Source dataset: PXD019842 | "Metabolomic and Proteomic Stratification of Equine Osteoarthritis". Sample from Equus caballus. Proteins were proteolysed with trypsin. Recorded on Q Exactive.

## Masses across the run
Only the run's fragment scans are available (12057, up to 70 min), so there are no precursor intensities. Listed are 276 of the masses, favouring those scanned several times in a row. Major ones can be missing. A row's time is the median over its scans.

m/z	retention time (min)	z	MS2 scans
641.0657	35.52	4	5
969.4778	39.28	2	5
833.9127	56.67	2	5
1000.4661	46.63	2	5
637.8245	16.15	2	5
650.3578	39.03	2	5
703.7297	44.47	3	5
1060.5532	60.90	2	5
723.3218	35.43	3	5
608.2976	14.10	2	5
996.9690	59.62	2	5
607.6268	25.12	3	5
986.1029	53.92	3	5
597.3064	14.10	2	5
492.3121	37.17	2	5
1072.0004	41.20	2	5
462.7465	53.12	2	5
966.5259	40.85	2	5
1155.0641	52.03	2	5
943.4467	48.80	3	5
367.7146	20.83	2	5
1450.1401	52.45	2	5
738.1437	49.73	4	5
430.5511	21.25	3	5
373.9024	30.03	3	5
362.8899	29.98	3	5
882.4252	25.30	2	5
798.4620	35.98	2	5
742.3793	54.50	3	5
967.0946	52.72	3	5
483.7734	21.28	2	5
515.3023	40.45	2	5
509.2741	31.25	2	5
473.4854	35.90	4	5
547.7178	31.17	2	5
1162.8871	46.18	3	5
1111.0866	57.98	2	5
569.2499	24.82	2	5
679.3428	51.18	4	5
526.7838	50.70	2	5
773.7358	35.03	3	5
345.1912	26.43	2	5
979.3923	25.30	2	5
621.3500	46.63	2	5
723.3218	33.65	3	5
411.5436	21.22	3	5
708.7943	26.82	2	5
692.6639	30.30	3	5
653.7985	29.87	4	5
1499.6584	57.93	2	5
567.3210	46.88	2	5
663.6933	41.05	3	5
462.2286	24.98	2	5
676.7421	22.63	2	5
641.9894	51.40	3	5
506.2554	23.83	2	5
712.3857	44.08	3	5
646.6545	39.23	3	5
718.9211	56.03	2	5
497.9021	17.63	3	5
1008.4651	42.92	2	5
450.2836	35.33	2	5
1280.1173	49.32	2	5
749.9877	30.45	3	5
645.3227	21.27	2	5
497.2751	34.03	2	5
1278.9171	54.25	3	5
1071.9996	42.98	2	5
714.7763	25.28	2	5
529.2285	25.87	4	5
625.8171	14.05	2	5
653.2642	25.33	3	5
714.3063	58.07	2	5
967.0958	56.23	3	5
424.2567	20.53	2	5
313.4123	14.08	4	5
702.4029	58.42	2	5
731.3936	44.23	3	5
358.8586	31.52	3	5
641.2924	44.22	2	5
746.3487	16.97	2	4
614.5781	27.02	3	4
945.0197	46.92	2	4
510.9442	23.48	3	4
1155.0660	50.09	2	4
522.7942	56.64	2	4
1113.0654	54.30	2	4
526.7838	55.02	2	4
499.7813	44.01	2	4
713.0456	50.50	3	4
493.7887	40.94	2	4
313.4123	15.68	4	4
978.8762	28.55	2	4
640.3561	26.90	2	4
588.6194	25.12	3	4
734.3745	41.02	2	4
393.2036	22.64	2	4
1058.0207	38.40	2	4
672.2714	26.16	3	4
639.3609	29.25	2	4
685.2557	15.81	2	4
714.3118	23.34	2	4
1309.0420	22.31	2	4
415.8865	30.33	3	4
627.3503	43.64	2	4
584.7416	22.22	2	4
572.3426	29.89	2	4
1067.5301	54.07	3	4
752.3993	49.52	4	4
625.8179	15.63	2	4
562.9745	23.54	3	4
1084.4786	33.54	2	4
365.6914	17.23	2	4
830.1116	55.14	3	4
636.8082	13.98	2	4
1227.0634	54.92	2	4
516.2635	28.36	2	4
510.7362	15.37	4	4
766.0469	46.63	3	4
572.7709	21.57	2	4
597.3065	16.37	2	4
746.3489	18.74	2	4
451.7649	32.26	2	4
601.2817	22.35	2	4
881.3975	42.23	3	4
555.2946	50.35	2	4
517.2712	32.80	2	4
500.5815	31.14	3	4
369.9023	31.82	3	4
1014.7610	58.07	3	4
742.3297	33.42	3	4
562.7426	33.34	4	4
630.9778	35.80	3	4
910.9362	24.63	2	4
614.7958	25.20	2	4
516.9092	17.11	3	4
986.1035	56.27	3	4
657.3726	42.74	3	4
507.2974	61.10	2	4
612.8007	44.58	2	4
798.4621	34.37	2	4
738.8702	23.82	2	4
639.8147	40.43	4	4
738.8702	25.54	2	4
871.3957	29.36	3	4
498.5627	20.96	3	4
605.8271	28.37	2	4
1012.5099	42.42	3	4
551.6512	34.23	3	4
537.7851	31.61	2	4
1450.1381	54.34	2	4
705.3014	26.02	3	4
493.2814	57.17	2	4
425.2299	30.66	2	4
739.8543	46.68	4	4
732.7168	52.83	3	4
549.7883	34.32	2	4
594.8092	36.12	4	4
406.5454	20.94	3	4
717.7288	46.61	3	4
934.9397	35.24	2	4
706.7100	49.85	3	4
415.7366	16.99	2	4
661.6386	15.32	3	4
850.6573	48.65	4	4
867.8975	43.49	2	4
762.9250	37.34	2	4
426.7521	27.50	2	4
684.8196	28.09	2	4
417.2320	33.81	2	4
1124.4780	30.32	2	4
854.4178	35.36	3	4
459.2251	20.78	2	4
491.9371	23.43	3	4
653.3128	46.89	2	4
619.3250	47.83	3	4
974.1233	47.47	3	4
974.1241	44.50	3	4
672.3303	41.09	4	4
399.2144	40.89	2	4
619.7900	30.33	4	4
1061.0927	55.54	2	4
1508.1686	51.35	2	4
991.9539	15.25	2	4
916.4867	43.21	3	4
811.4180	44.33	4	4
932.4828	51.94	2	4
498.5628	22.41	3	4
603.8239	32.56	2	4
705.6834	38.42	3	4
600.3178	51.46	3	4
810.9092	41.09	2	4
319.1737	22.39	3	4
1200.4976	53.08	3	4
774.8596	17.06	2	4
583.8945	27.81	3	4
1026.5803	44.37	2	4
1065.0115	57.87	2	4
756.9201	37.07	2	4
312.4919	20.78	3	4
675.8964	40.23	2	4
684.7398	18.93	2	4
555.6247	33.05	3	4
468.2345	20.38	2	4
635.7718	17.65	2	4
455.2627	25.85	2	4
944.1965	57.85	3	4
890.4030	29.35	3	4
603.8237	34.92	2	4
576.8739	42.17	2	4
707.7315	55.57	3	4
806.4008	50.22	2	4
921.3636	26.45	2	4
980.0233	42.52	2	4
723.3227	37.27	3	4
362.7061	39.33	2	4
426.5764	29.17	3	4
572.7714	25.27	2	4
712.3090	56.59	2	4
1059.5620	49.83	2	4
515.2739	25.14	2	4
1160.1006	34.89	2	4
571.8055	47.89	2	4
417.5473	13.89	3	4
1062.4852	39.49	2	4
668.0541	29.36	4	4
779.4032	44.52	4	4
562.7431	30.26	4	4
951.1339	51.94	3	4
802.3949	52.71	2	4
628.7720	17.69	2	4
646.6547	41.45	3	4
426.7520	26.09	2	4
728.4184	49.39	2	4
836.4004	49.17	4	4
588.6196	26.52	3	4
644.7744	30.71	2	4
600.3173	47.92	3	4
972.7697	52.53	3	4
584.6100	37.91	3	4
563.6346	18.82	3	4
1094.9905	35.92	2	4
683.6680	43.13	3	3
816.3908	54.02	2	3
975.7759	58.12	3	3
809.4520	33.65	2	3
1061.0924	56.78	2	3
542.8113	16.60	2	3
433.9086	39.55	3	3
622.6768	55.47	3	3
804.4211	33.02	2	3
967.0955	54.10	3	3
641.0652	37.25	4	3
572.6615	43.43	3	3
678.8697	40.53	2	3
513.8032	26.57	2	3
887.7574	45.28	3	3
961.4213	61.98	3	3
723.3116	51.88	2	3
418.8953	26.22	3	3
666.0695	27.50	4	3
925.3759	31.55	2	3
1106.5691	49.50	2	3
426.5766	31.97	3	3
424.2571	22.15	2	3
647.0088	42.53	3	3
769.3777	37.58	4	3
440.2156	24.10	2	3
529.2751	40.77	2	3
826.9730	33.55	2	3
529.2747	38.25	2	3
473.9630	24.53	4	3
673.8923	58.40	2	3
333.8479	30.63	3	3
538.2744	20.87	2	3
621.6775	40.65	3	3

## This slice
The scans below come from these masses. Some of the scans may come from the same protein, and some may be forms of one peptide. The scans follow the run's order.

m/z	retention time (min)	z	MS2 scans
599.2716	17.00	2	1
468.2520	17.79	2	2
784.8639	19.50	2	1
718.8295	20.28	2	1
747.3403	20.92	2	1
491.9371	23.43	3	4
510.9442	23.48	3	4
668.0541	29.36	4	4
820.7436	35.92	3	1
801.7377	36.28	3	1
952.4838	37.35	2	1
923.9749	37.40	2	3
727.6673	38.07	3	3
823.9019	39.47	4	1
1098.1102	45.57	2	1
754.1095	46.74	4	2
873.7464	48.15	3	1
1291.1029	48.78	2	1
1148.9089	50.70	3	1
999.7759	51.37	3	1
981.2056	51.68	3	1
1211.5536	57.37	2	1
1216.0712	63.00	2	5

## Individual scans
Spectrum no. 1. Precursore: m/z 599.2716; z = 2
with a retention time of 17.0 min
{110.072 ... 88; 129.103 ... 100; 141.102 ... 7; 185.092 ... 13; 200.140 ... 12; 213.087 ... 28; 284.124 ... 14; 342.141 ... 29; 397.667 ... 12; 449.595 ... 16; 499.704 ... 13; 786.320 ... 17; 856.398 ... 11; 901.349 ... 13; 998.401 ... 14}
Interpreted peaks:
110.07 H immonium
185.09 internal PD-CO
200.14 b2+
213.09 internal PD
284.12 internal APD
342.14 y3+
499.70 y10++
786.32 y8+
856.40 b9+
901.35 y9+
998.40 y10+
Matches:
1. KAPDAGGC(cam)VHAD (confidence 0.90)

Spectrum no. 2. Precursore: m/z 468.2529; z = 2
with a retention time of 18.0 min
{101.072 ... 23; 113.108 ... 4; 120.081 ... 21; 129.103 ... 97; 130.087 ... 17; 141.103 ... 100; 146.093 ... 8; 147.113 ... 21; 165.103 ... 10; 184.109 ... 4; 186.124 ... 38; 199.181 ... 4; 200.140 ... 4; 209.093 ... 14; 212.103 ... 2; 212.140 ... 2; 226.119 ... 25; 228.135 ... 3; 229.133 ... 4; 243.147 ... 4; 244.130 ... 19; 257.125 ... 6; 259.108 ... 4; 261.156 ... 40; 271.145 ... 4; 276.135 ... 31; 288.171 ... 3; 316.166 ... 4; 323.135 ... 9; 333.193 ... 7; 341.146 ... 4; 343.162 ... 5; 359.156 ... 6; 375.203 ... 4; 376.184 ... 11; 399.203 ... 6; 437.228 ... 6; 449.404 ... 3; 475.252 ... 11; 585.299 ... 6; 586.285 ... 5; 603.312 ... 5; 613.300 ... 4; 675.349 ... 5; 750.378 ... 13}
Interpreted peaks:
101.07 Q immonium
120.08 F immonium
129.10 y1-H2O+
130.09 y1-NH3+
147.11 y1+
186.12 b1+
243.15 y2-H2O+
244.13 y2-NH3+
261.16 y2+
316.17 b2-NH3+
333.19 b2+
343.16 internal QVD
359.16 y3-NH3+
375.20 internal FQV
376.18 y3+
475.25 y4+
585.30 y5-H2O+
586.29 y5-NH3+
603.31 y5+
675.35 b5+
750.38 y6+
Matches:
1. (cam)-KFQVDNK (confidence 0.75)
2. K(cam)FQVDNK (confidence 0.10)
Too few site-determining ions to place the modification firmly.

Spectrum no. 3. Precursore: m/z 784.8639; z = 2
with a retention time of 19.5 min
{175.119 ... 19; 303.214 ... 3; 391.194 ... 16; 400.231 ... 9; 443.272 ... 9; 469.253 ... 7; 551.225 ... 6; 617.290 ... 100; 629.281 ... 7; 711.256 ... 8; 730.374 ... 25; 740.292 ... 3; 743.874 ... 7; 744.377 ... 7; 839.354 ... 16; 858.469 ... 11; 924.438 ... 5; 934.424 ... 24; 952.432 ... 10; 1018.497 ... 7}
Interpreted peaks:
175.12 y1+
391.19 y3+
400.23 b4+
551.23 b5+
617.29 y5+
711.26 b6+
730.37 y6+
839.35 b7+
858.47 y7+
924.44 a8+
934.42 b8-H2O+
952.43 b8+
1018.50 y8+
Matches:
1. VGSRC(triox)C(cam)KLPESER (confidence 0.85)
2. anything else (confidence 0.15)

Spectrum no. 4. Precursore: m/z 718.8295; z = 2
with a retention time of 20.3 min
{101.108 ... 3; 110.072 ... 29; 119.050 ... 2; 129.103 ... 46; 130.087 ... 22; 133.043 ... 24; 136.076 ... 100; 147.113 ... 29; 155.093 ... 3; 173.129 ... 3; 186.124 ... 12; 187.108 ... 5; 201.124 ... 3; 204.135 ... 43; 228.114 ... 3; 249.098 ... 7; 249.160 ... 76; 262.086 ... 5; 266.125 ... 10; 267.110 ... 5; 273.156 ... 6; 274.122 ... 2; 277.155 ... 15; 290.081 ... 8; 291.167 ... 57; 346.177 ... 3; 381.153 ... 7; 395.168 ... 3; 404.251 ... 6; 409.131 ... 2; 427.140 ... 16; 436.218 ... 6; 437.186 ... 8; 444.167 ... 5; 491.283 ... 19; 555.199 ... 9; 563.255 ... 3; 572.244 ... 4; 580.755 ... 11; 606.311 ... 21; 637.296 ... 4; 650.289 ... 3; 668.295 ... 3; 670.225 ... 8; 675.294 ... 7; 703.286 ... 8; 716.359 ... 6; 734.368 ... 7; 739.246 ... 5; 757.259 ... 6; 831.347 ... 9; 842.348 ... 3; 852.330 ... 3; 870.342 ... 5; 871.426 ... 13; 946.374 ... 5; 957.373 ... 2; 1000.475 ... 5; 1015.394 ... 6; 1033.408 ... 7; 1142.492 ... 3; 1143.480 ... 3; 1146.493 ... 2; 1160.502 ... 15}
Interpreted peaks:
101.11 K immonium
110.07 H immonium
129.10 y1-H2O+
130.09 y1-NH3+
133.04 C(cam) immonium
136.08 Y immonium
147.11 y1+
173.13 internal SI-CO
186.12 y2-H2O+
187.11 y2-NH3+
201.12 internal SI
204.14 y2+
249.10 internal EH-H2O
249.16 a2+
262.09 internal C(cam)E-CO
266.13 internal HQ
267.11 internal EH
273.16 y3-H2O+
274.12 internal IC(cam)
277.16 b2+
290.08 internal C(cam)E
291.17 y3+
381.15 internal HQD
395.17 internal EHQ
404.25 y4+
409.13 internal C(cam)EH-H2O
427.14 internal C(cam)EH
436.22 y8++
437.19 b3+
491.28 y5+
555.20 internal C(cam)EHQ
572.24 y10-NH3++
580.76 y10++
606.31 y6+
637.30 y11++
675.29 a5+
703.29 b5+
716.36 y7-H2O+
734.37 y7+
831.35 b6+
871.43 y8+
946.37 b7+
1000.48 y9+
1015.39 b8-H2O+
1033.41 b8+
1142.49 y10-H2O+
1143.48 y10-NH3+
1146.49 b9+
1160.50 y10+
Matches:
1. YIC(cam)EHQDSISGK (confidence 0.99)

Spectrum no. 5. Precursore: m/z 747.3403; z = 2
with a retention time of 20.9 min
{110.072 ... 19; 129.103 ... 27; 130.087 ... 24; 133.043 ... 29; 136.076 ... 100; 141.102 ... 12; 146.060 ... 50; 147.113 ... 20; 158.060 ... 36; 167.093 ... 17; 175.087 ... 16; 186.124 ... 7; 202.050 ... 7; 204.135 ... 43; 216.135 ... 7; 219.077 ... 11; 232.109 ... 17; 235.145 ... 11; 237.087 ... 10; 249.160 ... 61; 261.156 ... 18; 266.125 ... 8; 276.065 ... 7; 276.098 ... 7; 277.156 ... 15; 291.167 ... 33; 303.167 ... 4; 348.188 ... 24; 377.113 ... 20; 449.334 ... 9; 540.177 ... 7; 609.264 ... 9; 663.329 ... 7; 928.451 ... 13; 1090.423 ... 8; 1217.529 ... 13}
Interpreted peaks:
110.07 H immonium
129.10 y1-H2O+
130.09 y1-NH3+
133.04 C(cam) immonium
136.08 Y immonium
147.11 y1+
186.12 y2-H2O+
204.14 y2+
249.16 a2+
266.13 internal HQ
277.16 b2+
291.17 y3+
609.26 y10++
663.33 y6+
928.45 y8+
1090.42 b8+
1217.53 y10+
Matches:
1. YIC(cam)EHQD(cam)SISGK (confidence 0.45)
2. YIC(cam)EH(cam)QDSISGK (confidence 0.30)
3. anything else (confidence 0.25)
Too few site-determining ions to place the modification firmly.

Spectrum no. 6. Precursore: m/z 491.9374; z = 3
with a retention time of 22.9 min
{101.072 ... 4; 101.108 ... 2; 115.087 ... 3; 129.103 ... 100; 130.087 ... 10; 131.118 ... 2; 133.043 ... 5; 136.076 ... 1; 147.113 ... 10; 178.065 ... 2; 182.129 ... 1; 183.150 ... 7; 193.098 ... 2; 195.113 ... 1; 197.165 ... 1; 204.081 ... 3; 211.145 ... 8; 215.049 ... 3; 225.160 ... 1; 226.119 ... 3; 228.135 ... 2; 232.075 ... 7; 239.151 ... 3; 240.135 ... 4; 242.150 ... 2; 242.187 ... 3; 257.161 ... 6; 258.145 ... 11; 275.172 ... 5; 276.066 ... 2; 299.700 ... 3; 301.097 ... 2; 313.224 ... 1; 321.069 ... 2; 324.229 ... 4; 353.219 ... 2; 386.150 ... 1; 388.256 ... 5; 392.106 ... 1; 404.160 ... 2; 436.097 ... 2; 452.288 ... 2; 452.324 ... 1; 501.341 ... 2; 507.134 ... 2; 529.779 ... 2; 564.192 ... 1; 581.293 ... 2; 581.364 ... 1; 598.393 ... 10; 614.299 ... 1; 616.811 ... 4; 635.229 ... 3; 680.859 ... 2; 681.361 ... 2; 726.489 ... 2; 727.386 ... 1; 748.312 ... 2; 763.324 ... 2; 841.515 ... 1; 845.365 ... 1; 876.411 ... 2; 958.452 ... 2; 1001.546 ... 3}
Interpreted peaks:
101.07 Q immonium
101.11 K immonium
129.10 y1-H2O+
130.09 y1-NH3+
133.04 C(cam) immonium
147.11 y1+
225.16 b2-NH3+
242.19 b2+
257.16 y2-H2O+
258.15 y2-NH3+
275.17 y2+
299.70 y5++
313.22 b3+
324.23 internal PLL
388.26 y3+
392.11 internal AC(cam)C(cam)
404.16 internal C(cam)DK
436.10 internal C(cam)C(cam)D
452.29 internal PLLQ
452.32 internal KPLL
501.34 y4+
507.13 internal AC(cam)C(cam)D
564.19 internal C(cam)C(cam)DK
581.29 y9++
581.36 y5-NH3+
598.39 y5+
616.81 y10++
680.86 y11++
681.36 y11++ isotope
726.49 y6+
748.31 b6+
841.52 y7+
876.41 b7+
1001.55 y8+
Matches:
1. LKAC(cam)C(cam)DKPLLQK (confidence 0.99)

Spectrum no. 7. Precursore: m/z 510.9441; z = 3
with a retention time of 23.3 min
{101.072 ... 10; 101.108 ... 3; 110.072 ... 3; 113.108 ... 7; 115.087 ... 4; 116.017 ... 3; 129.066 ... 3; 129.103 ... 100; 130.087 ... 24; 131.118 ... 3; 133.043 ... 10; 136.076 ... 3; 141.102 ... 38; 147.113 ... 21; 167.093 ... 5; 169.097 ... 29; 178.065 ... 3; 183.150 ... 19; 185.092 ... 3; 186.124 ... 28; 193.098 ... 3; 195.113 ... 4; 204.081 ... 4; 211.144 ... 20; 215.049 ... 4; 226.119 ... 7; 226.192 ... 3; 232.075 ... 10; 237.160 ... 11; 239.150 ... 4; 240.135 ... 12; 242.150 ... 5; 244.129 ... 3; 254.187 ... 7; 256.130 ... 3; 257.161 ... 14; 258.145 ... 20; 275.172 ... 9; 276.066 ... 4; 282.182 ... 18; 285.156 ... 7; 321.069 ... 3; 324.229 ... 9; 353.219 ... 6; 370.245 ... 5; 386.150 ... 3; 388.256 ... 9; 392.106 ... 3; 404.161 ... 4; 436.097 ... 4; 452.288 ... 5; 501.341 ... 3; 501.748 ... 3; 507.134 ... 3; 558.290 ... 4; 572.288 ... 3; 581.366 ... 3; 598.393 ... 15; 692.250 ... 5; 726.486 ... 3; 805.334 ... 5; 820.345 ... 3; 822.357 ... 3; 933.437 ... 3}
Compared with scan 6, the neutral mass is about 57.02 Da heavier. Recurring here: scan 6's y1+, y2+, y3+, y4+, y5+ and y6+. Moved by the same mass: scan 6's b3+ to 370.25, b6+ to 805.33, b7+ to 933.44.
Interpreted peaks:
101.07 Q immonium
101.11 K immonium
129.10 y1-H2O+
130.09 y1-NH3+
133.04 C(cam) immonium
141.10 b2-H2O++
147.11 y1+
257.16 y2-H2O+
258.15 y2-NH3+
275.17 y2+
282.18 b2-NH3+
324.23 internal PLL
353.22 b3-NH3+
370.25 b3+
388.26 y3+
392.11 internal AC(cam)C(cam)
404.16 internal C(cam)DK
436.10 internal C(cam)C(cam)D
452.29 internal PLLQ
501.34 y4+
507.13 internal AC(cam)C(cam)D
572.29 b9++
581.37 y5-NH3+
598.39 y5+
726.49 y6+
805.33 b6+
933.44 b7+
Matches:
1. (cam)-LKAC(cam)C(cam)DKPLLQK (confidence 0.65)
2. LK(cam)AC(cam)C(cam)DKPLLQK (confidence 0.10)
3. anything else (confidence 0.25)
Too few site-determining ions to place the modification firmly.

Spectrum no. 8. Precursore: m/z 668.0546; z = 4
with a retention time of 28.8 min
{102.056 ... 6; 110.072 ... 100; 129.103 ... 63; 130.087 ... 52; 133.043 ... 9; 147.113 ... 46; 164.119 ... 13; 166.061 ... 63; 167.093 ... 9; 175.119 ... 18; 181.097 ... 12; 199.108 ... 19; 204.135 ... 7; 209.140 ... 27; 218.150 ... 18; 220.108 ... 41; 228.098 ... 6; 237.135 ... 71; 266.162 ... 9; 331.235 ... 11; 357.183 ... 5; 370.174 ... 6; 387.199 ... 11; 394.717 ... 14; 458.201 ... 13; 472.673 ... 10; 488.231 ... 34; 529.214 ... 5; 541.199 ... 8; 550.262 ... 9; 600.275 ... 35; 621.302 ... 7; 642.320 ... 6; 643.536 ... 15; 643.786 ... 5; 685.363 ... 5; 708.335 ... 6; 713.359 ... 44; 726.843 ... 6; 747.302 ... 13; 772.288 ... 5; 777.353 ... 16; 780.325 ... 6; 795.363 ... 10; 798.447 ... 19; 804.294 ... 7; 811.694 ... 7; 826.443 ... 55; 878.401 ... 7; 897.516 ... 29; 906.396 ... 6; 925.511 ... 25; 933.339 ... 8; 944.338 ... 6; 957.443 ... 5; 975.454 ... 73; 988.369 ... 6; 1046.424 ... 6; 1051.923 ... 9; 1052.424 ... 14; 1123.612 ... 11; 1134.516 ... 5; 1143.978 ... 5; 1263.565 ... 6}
Interpreted peaks:
102.06 E immonium
110.07 H immonium
129.10 y1-H2O+
130.09 y1-NH3+
133.04 C(cam) immonium
147.11 y1+
209.14 a2+
218.15 y2+
237.14 b2+
331.24 y3+
394.72 y7++
458.20 internal ADDR
780.33 b19+++
811.69 y20+++
1134.52 y10+
1143.98 y19-H2O++
1263.57 y11+
Matches:
1. VHKEC(cam)C(cam)H(cam)GDLLEC(cam)ADDRADLAK (confidence 0.20)
2. VHK(cam)EC(cam)C(cam)HGDLLEC(cam)ADDRADLAK (confidence 0.05)
3. VHKE(cam)C(cam)C(cam)HGDLLEC(cam)ADDRADLAK (confidence 0.05)
4. anything else (confidence 0.70)
Too few site-determining ions to place the modification firmly.

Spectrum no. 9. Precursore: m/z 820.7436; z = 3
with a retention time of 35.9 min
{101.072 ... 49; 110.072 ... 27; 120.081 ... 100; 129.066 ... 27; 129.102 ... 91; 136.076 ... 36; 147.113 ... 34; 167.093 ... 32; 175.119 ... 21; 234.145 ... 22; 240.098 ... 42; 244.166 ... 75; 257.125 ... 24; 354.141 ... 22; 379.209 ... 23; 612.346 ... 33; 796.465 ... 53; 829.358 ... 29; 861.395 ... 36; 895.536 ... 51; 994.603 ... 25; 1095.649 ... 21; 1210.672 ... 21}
Interpreted peaks:
101.07 a1+
110.07 H immonium
120.08 F immonium
129.10 y1-H2O+
147.11 y1+
234.15 y2+
240.10 b2-NH3+
257.13 b2+
354.14 b3-NH3+
379.21 internal ALH(cam)
612.35 y5+
796.47 y7+
829.36 b8-H2O+
895.54 y8+
994.60 y9+
1095.65 y10+
1210.67 y11+
Matches:
1. QQNSQGGFSSTQDTVVALH(cam)ALSK (confidence 0.40)
2. anything else (confidence 0.60)

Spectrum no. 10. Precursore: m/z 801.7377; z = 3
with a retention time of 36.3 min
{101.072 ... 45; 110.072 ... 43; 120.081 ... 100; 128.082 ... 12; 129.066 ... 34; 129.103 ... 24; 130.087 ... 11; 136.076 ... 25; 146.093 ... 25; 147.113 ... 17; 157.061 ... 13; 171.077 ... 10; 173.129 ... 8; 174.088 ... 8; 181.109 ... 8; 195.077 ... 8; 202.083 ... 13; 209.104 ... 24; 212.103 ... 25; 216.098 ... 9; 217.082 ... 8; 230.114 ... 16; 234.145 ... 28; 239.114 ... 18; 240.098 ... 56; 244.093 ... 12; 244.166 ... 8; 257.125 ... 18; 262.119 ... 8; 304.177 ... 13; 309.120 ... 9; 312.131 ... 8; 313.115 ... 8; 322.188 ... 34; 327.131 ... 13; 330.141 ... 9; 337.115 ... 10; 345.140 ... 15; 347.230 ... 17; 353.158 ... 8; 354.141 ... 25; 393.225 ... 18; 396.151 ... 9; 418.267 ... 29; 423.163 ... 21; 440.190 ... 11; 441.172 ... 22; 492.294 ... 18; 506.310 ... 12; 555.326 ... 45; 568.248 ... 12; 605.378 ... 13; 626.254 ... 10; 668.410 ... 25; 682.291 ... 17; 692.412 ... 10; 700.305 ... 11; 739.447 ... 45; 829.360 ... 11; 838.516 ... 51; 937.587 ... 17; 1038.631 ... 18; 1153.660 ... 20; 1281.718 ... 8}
Interpreted peaks:
101.07 a1+
110.07 H immonium
120.08 F immonium
129.10 y1-H2O+
130.09 y1-NH3+
147.11 y1+
174.09 internal NS-CO
181.11 internal HA-CO
202.08 internal NS
209.10 internal HA
212.10 internal TQ-H2O
216.10 internal SQ
217.08 internal DT
230.11 internal TQ
234.15 y2+
239.11 b2-H2O+
240.10 b2-NH3+
244.09 internal QD
257.13 b2+
262.12 internal GGF
312.13 internal QNS-H2O
322.19 internal ALH
327.13 internal TQD-H2O
330.14 internal QNS
345.14 internal TQD
347.23 y3+
353.16 b3-H2O+
354.14 b3-NH3+
393.23 internal ALHA
418.27 y4+
440.19 b4-H2O+
441.17 b4-NH3+
555.33 y5+
568.25 b5-H2O+
626.25 b6-NH3+
668.41 y6+
682.29 b7-H2O+
700.31 b7+
739.45 y7+
829.36 b8-H2O+
838.52 y8+
937.59 y9+
1038.63 y10+
1153.66 y11+
1281.72 y12+
Matches:
1. QQNSQGGFSSTQDTVVALHALSK (confidence 0.99)

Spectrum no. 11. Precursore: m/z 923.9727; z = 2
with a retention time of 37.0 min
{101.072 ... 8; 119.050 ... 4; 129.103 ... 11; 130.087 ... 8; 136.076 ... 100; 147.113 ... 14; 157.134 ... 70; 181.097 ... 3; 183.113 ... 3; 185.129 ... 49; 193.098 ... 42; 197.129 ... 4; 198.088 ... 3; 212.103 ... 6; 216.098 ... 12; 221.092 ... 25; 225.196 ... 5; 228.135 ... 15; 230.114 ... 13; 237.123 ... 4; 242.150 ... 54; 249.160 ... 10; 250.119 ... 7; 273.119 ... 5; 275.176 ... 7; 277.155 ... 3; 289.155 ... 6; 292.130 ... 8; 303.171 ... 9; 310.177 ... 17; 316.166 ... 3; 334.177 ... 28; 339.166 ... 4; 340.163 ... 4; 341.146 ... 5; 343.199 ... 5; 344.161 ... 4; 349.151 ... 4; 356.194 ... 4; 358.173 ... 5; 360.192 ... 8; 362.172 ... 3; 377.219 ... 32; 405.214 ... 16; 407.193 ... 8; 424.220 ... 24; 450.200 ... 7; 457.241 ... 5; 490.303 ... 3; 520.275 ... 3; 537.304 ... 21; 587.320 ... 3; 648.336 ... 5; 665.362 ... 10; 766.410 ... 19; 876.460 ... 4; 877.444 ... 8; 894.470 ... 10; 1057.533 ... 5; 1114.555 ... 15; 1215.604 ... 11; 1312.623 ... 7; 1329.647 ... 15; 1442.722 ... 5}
Interpreted peaks:
101.07 Q immonium
129.10 y1-H2O+
130.09 y1-NH3+
136.08 Y immonium
147.11 y1+
157.13 a2+
185.13 b2+
193.10 internal GY-CO
198.09 internal NT-H2O
212.10 internal QT-H2O
216.10 internal NT
221.09 internal GY
228.14 internal LN
230.11 internal QT
242.15 b3+
249.16 internal YL-CO
273.12 internal NTG
277.16 internal YL
292.13 internal YQ
310.18 y2+
334.18 internal IGY
340.16 internal QTQ-H2O
343.20 internal TQL
349.15 internal GYQ
356.19 internal QLN
358.17 internal QTQ
377.22 a4+
405.21 b4+
407.19 y3-NH3+
424.22 y3+
450.20 internal TGYQ
457.24 internal TQLN
520.28 y4-NH3+
537.30 y4+
648.34 y5-NH3+
665.36 y5+
766.41 y6+
876.46 y7-H2O+
877.44 y7-NH3+
894.47 y7+
1057.53 y8+
1114.56 y9+
1215.60 y10+
1312.62 y11-NH3+
1329.65 y11+
1442.72 y12+
Matches:
1. AIGYLNTGYQTQLNYK (confidence 0.99)

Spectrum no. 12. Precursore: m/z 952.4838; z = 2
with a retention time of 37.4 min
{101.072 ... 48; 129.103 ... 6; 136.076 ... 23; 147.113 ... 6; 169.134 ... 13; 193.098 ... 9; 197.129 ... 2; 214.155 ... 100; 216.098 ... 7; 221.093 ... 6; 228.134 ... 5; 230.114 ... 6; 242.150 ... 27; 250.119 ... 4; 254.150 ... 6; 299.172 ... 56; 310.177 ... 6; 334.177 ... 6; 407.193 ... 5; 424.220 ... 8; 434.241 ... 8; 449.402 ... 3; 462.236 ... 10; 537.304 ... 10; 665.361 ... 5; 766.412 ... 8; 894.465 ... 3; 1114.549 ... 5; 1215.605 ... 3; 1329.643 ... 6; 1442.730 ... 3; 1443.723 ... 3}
Against scan 11, the neutral mass is about 57.02 Da heavier. Shared peaks include that scan's y4+, y5+, y6+, y7+, y9+, y10+, y11+ and y12+. Shifted by that mass: scan 11's b2+ to 242.15, b3+ to 299.17, b4+ to 462.24.
Interpreted peaks:
101.07 a1+
129.10 y1-H2O+
136.08 Y immonium
147.11 y1+
193.10 internal GY-CO
214.16 a2+
216.10 internal NT
221.09 internal GY
228.13 internal LN
230.11 internal QT
242.15 b2+
299.17 b3+
310.18 y2+
334.18 internal IGY
407.19 y3-NH3+
424.22 y3+
434.24 a4+
462.24 b4+
537.30 y4+
665.36 y5+
766.41 y6+
894.47 y7+
1114.55 y9+
1215.61 y10+
1329.64 y11+
1442.73 y12+
1443.72 y12+ isotope
Matches:
1. (cam)-AIGYLNTGYQTQLNYK (confidence 0.75)
2. anything else (confidence 0.25)

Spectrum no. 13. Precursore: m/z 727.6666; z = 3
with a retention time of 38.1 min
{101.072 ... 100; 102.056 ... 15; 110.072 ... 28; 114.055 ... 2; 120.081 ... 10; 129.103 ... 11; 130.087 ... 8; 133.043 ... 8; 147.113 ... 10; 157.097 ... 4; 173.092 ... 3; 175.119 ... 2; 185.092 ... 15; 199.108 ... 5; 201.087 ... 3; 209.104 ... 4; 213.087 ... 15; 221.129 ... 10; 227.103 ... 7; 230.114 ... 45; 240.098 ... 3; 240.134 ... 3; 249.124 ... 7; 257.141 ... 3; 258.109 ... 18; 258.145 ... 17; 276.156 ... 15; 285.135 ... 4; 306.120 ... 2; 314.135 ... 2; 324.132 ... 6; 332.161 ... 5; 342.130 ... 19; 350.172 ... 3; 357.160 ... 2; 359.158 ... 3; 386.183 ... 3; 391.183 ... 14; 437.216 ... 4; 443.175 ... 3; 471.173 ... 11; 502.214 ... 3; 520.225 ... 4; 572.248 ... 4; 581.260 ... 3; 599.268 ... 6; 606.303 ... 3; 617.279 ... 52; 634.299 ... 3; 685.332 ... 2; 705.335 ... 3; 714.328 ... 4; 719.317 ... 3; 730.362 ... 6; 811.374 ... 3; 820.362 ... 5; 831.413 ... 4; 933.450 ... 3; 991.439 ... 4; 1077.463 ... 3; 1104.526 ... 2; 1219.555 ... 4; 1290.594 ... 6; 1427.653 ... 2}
Interpreted peaks:
101.07 a1+
102.06 E immonium
110.07 H immonium
120.08 F immonium
129.10 y1-H2O+
130.09 y1-NH3+
133.04 C(cam) immonium
147.11 y1+
199.11 internal PE-CO
209.10 internal HA
221.13 internal TF-CO
227.10 internal PE
230.11 a2+
240.10 b2-H2O+
249.12 internal TF
257.14 internal FH-CO
258.11 b2+
258.15 y2-H2O+
276.16 y2+
285.14 internal FH
324.13 internal HAD
332.16 internal TFT-H2O
342.13 internal PED
350.17 internal TFT
359.16 b3+
386.18 internal TFH
391.18 y3+
437.22 internal HADI
471.17 internal PEDE
502.21 y4-H2O+
520.23 y4+
599.27 y5-H2O+
617.28 y5+
714.33 y12++
730.36 y6+
831.41 y7+
991.44 y8+
1077.46 b9+
1104.53 y9+
1219.56 y10+
1290.59 y11+
1427.65 y12+
Matches:
1. (cam)-AETFTFHADIC(cam)TLPEDEK (confidence 0.70)
2. anything else (confidence 0.30)

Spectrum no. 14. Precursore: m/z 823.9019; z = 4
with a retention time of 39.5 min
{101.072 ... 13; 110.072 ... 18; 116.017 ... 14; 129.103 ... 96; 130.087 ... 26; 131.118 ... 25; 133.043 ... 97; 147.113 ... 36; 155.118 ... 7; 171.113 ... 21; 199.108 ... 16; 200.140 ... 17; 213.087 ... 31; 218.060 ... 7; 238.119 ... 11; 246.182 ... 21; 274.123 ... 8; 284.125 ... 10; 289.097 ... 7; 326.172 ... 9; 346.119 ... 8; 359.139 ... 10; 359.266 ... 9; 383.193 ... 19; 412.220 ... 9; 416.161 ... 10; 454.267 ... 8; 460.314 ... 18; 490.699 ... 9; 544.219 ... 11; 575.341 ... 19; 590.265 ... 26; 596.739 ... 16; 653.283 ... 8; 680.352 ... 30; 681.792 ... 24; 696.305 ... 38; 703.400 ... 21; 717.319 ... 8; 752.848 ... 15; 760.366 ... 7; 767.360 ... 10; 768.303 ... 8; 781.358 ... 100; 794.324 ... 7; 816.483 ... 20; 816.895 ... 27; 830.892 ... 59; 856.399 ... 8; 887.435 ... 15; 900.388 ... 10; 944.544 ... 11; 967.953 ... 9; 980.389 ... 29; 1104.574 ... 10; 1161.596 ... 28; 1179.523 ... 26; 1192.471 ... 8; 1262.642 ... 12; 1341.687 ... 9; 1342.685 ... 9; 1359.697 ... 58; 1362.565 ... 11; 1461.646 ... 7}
Interpreted peaks:
101.07 Q immonium
110.07 H immonium
129.10 y1-H2O+
130.09 y1-NH3+
133.04 C(cam) immonium
147.11 y1+
171.11 internal LG
199.11 internal PT
200.14 b2+
213.09 internal PD
218.06 internal GC(cam)
246.18 y2+
274.12 internal LC(cam)
284.13 internal APD
289.10 internal C(cam)Q
326.17 internal PDL
346.12 internal GC(cam)Q
359.14 internal C(cam)PT
359.27 y3+
383.19 internal PDLG
412.22 b4+
416.16 internal C(cam)PTG
460.31 y4+
544.22 internal PTGC(cam)Q
575.34 y5+
590.27 b12++
680.35 y12++
696.31 b14++
703.40 y6+
752.85 b15++
760.37 y13++
781.36 b16++
816.48 y7+
830.89 b17++
856.40 b9+
887.44 b18++
944.54 y8+
1104.57 y9+
1161.60 y10+
1179.52 b12+
1262.64 y11+
1341.69 y12-H2O+
1342.69 y12-H2O+ isotope
1359.70 y12+
Matches:
1. KAPDAGGC(cam)VHADPDLGVLC(cam)PTGC(cam)QLQDTLVK (confidence 0.99)

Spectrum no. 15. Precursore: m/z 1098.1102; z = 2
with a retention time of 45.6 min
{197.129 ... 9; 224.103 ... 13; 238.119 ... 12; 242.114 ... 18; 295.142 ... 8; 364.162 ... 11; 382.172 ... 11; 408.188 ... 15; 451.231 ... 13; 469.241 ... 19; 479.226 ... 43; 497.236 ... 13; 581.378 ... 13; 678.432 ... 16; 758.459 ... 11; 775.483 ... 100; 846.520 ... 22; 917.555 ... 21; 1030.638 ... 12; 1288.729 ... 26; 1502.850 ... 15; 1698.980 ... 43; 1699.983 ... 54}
Interpreted peaks:
197.13 internal PV
224.10 b3-H2O+
242.11 b3+
408.19 b5-H2O+
469.24 a6+
479.23 b6-H2O+
497.24 b6+
581.38 y5+
678.43 y6+
758.46 y7-NH3+
775.48 y7+
846.52 y8+
917.56 y9+
1030.64 y10+
1288.73 y12+
1502.85 y14+
1698.98 y16+
1699.98 y16+ isotope
Matches:
1. PSGPSAPVTIEELAAPPPPVLR (confidence 0.90)

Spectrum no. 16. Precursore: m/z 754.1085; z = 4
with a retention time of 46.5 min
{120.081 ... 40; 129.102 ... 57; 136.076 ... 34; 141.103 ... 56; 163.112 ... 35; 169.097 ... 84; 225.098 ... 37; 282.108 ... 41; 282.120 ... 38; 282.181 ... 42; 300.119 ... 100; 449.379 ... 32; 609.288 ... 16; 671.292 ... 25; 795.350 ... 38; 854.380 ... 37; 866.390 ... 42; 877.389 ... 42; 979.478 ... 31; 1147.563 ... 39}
Interpreted peaks:
120.08 F immonium
129.10 y1-H2O+
141.10 internal PA-CO
169.10 internal PA
282.11 internal PSD-H2O
282.12 b2+
282.18 internal LPA
300.12 internal PSD
609.29 y5+
671.29 b11++
795.35 y7+
854.38 b7+
866.39 y8+
877.39 b15++
979.48 y9+
1147.56 y11+
Matches:
1. SH(cam)C(cam)IAEVKEDDLPSDLPALAADFAEDK (confidence 0.25)
2. SHC(cam)IAE(cam)VKEDDLPSDLPALAADFAEDK (confidence 0.05)
3. anything else (confidence 0.70)
Too few site-determining ions to place the modification firmly.

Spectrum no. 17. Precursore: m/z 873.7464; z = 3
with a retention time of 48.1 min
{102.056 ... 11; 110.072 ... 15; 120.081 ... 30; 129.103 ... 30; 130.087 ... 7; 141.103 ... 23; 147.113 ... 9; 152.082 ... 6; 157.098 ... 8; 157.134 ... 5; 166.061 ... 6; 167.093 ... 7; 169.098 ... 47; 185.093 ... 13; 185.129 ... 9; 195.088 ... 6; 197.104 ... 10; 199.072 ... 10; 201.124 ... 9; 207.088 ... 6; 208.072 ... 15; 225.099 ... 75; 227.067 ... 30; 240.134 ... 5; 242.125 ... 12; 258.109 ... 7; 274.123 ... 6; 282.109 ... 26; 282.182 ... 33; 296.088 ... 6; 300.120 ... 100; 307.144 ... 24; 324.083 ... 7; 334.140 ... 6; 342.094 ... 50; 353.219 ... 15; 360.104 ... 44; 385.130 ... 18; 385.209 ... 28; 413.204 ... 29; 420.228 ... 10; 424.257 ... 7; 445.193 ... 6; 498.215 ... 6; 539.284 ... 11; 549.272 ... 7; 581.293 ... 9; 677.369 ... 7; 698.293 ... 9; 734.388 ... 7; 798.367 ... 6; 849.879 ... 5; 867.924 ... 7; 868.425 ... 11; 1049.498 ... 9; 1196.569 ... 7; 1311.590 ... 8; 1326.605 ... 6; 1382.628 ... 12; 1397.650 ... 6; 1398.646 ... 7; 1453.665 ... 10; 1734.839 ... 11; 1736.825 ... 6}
Interpreted peaks:
102.06 a1+
120.08 F immonium
129.10 y1-H2O+
130.09 y1-NH3+
147.11 y1+
227.07 b2-H2O+
258.11 internal AAD
282.11 internal PSD-H2O
282.18 internal LPA
300.12 internal PSD
307.14 y2+
334.14 internal ADF
342.09 b3-H2O+
353.22 internal PALA
360.10 b3+
413.20 internal DLPS
420.23 y3+
424.26 internal PALAA
539.28 internal PALAAD
549.27 y4+
581.29 internal PSDLPA
734.39 y5+
867.92 y15++
868.43 y15++ isotope
1049.50 y8+
1196.57 y9+
1311.59 y10+
1382.63 y11+
1453.67 y12+
1734.84 y15+
Matches:
1. EDDLPSDLPALAADFAEDK(cam)EIC(cam)K (confidence 0.40)
2. EDDLPSDLPALAADFAE(cam)DKEIC(cam)K (confidence 0.20)
3. EDDLPSDLPALAADFAED(cam)KEIC(cam)K (confidence 0.15)
4. anything else (confidence 0.25)
Too few site-determining ions to place the modification firmly.

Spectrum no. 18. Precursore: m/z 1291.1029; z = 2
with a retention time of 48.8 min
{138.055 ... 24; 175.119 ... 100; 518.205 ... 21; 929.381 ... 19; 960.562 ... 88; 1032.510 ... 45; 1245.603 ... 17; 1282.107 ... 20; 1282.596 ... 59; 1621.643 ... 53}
Interpreted peaks:
175.12 y1+
518.21 b4+
929.38 b7+
960.56 y8+
1032.51 y17++
1282.11 precursor-H2O++
1282.60 precursor-NH3++
1621.64 b13+
Matches:
1. KNC(cam)DLFEEVGEYDFQNALIVR, carrying a sodium ion in place of a proton (+21.982 Da) at an undetermined site (confidence 0.40)
2. anything else (confidence 0.60)

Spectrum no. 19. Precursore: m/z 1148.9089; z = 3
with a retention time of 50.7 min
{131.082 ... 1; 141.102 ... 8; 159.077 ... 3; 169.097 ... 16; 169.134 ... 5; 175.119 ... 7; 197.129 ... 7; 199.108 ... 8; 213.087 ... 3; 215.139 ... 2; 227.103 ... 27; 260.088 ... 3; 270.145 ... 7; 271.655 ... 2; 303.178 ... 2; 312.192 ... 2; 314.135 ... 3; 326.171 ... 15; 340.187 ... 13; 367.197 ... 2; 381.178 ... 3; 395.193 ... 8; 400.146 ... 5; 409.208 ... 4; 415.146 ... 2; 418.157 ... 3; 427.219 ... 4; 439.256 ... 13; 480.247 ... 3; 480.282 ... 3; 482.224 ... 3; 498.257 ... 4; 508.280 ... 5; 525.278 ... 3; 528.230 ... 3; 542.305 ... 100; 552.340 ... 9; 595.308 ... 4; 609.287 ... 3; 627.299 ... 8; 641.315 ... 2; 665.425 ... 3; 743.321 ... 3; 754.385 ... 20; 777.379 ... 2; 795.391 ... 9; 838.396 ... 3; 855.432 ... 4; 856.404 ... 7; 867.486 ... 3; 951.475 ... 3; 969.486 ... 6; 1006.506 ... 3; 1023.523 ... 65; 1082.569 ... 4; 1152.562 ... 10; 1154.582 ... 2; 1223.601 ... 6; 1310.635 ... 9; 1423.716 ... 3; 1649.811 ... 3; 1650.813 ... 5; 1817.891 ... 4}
Interpreted peaks:
131.08 internal SA-CO
141.10 internal AP-CO
159.08 internal SA
169.10 internal AP
169.13 internal PV-CO
175.12 y1+
197.13 internal PV
199.11 internal TP
213.09 internal PD
215.14 internal TL
227.10 internal PE
260.09 b3+
270.15 internal PAT
271.66 y6++
303.18 y3+
312.19 internal TLP
314.14 internal TPD
326.17 internal PVE
340.19 internal PEL
367.20 internal PATP
381.18 internal PDPA
395.19 internal PAPE
400.15 b5-H2O+
418.16 b5+
427.22 internal PELS
439.26 internal PVEL
482.22 internal PATPD
498.26 internal PELSA
508.28 internal PAPEL
525.28 y6-NH3+
542.31 y6+
552.34 internal PVELL
595.31 internal PAPELS
627.30 internal PELSAE
665.43 internal PVELLL
743.32 b8+
754.39 y8+
838.40 b9-H2O+
855.43 y9+
856.40 b9+
951.48 b10-H2O+
969.49 b10+
1023.52 y11+
1082.57 b11+
1152.56 y12+
1223.60 y13+
1310.64 y14+
1423.72 y15+
1649.81 y17+
1650.81 y33++
1817.89 y19+
Matches:
1. SGDSAPVELLLSDETLPAPELSAEPATPDPAAGAR (confidence 0.99)

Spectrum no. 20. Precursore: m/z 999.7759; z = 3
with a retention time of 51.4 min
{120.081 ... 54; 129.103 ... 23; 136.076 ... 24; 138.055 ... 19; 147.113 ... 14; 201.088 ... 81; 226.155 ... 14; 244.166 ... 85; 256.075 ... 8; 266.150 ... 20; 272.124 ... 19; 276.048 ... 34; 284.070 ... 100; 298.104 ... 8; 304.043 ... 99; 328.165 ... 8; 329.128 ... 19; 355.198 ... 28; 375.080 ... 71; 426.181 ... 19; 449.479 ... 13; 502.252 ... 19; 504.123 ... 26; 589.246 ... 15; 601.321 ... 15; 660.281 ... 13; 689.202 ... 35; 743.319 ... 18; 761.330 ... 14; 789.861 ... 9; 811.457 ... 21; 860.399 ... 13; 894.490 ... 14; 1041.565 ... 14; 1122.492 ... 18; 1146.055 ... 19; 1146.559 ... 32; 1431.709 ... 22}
Interpreted peaks:
120.08 F immonium
129.10 y1-H2O+
136.08 Y immonium
147.11 y1+
226.16 y2-H2O+
244.17 y2+
266.15 internal PPA
272.12 internal AEA
328.17 internal FT(-h2o)P
329.13 internal PAC(cam)
355.20 y3-H2O+
426.18 internal PPAC(cam)
502.25 y4+
589.25 internal PPAC(cam)Y
601.32 y5+
660.28 internal PPAC(cam)YA
689.20 b6-H2O+
811.46 y7+
894.49 y8+
1041.57 y9+
1146.06 y20++
1146.56 y20++ isotope
1431.71 y12+
Matches:
1. C(cam)C(cam)AEADPPAC(cam)YATVFDQFT(-h2o)PLVEEPK (confidence 0.40)
2. anything else (confidence 0.60)

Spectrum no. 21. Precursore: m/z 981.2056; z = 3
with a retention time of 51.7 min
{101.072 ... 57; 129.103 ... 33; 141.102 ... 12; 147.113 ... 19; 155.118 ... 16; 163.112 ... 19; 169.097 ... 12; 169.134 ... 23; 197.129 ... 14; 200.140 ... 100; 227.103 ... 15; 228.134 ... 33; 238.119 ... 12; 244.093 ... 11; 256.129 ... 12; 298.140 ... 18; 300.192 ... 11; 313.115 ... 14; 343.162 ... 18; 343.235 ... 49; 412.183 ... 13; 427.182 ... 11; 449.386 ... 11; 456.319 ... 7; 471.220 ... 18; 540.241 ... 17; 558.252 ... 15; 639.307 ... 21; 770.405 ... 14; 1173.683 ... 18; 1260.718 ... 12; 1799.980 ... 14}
Interpreted peaks:
101.07 a1+
129.10 y1-H2O+
141.10 internal PA-CO
147.11 y1+
169.10 internal PA
169.13 internal PV-CO
197.13 internal PV
200.14 a2+
227.10 internal PE
228.13 b2+
238.12 internal SPA-H2O
244.09 internal DQ
256.13 internal SPA
298.14 internal PEA
300.19 internal SVL
343.16 b3+
343.24 y3+
427.18 internal PEAE
456.32 y4+
471.22 b4+
540.24 b5-H2O+
558.25 b5+
639.31 b6-H2O+
770.41 b7+
1173.68 y11+
1260.72 y12+
1799.98 y17+
Matches:
1. (cam)-AVDQSVLLMKPEAELSPASVYSLLPVK (confidence 0.40)
2. anything else (confidence 0.60)

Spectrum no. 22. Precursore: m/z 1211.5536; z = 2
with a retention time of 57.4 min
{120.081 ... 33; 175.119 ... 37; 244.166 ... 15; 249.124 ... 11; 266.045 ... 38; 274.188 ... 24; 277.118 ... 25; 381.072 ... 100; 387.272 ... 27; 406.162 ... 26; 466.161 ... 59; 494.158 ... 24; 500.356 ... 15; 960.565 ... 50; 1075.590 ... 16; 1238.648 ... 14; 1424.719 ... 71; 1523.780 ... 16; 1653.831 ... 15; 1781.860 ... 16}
Interpreted peaks:
120.08 F immonium
175.12 y1+
249.12 internal FE-CO
266.05 b2+
274.19 y2+
277.12 internal FE
381.07 b3+
387.27 y3+
406.16 internal FEE
466.16 a4+
494.16 b4+
500.36 y4+
960.57 y8+
1075.59 y9+
1238.65 y10+
1424.72 y12+
1523.78 y13+
1781.86 y15+
Matches:
1. NC(triox)DLFEEVGEYDFQNALIVR (confidence 0.90)

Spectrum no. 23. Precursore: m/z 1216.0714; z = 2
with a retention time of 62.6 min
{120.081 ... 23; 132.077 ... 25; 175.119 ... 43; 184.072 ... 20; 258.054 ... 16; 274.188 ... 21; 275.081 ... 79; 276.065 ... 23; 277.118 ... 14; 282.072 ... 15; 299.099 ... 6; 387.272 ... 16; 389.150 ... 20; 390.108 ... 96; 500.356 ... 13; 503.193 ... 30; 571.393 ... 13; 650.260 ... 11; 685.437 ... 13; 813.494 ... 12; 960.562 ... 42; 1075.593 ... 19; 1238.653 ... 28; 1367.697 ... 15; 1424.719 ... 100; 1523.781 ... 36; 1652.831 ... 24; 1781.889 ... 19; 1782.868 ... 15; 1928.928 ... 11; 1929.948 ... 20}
Against scan 22, the neutral mass is about 9.04 Da heavier. Shared peaks include scan 22's y2+, y3+, y4+, y8+, y9+, y10+, y12+ and y13+. Shifted by that mass: scan 22's b2+ to 275.08, b3+ to 390.11, b4+ to 503.19.
Interpreted peaks:
120.08 F immonium
175.12 y1+
258.05 b2-NH3+
274.19 y2+
275.08 b2+
276.07 internal C(cam)D
277.12 internal FE
387.27 y3+
389.15 internal C(cam)DL
390.11 b3+
500.36 y4+
503.19 b4+
571.39 y5+
650.26 b5+
685.44 y6+
813.49 y7+
960.56 y8+
1075.59 y9+
1238.65 y10+
1367.70 y11+
1424.72 y12+
1523.78 y13+
1652.83 y14+
1928.93 y16+
1929.95 y16+ isotope
Matches:
1. NC(cam)DLFEEVGEYDFQNALIVR (confidence 0.99)

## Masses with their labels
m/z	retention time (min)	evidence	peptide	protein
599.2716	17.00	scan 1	KAPDAGGC(cam)VHAD	FGB
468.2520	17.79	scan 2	(cam)-KFQVDNK (site uncertain)	A2M
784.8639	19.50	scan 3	VGSRC(triox)C(cam)KLPESER	ALB
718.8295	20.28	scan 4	YIC(cam)EHQDSISGK	ALB
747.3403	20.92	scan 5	YIC(cam)EHQD(cam)SISGK (only a guess)	ALB, if the peptide is right
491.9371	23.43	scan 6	LKAC(cam)C(cam)DKPLLQK	ALB
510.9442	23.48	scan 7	(cam)-LKAC(cam)C(cam)DKPLLQK (uncertain)	ALB, if the peptide is right
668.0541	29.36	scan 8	VHKEC(cam)C(cam)H(cam)GDLLEC(cam)ADDRADLAK (only a guess)	ALB, if the peptide is right
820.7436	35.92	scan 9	QQNSQGGFSSTQDTVVALH(cam)ALSK (only a guess)	A2M, if the peptide is right
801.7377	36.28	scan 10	QQNSQGGFSSTQDTVVALHALSK	A2M
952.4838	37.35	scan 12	(cam)-AIGYLNTGYQTQLNYK (uncertain)	A2M, if the peptide is right
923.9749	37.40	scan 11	AIGYLNTGYQTQLNYK	A2M
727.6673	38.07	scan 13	(cam)-AETFTFHADIC(cam)TLPEDEK (uncertain)	ALB, if the peptide is right
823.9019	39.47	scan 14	KAPDAGGC(cam)VHADPDLGVLC(cam)PTGC(cam)QLQDTLVK	FGB
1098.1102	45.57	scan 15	PSGPSAPVTIEELAAPPPPVLR	A1BG
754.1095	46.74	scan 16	SH(cam)C(cam)IAEVKEDDLPSDLPALAADFAEDK (only a guess)	ALB, if the peptide is right
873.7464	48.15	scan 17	EDDLPSDLPALAADFAEDK(cam)EIC(cam)K (only a guess)	ALB, if the peptide is right
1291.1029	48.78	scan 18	KNC(cam)DLFEEVGEYDFQNALIVR with a sodium ion in place of a proton (+21.982 Da); the site is not settled (only a guess)	ALB, if the peptide is right
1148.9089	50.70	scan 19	SGDSAPVELLLSDETLPAPELSAEPATPDPAAGAR	A1BG
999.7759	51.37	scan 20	C(cam)C(cam)AEADPPAC(cam)YATVFDQFT(-h2o)PLVEEPK (only a guess)	a variant or close relative of ALB, if the peptide is right
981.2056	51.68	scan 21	(cam)-AVDQSVLLMKPEAELSPASVYSLLPVK (only a guess)	A2M, if the peptide is right
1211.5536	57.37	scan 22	NC(triox)DLFEEVGEYDFQNALIVR	ALB
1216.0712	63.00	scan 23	NC(cam)DLFEEVGEYDFQNALIVR	ALB

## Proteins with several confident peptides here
- Scans 1 and 14: 2 peptides of Fibrinogen beta chain (FGB, F6PH38). These scans cover residues 92-122 of its 495 residues.
- Scans 2, 10 and 11: 3 peptides of Alpha-2-macroglobulin (A2M, F6RI47). These scans cover residues 1007-1022, 1244-1266 and 1291-1297 of its 1476 residues. Scans 9, 12 and 21 may belong here too.
- Scans 3, 4, 6, 22 and 23: 4 peptides of Albumin (ALB, P35747). These scans cover residues 286-309, 414-433 and 456-468 of its 607 residues. Scans 5, 7, 8, 13, 16, 17, 18 and 20 may belong here too.
- Scans 15 and 19: 2 peptides of Alpha-1-B glycoprotein (A1BG, F6VJR6). These scans cover residues 195-216 and 296-330 of its 506 residues.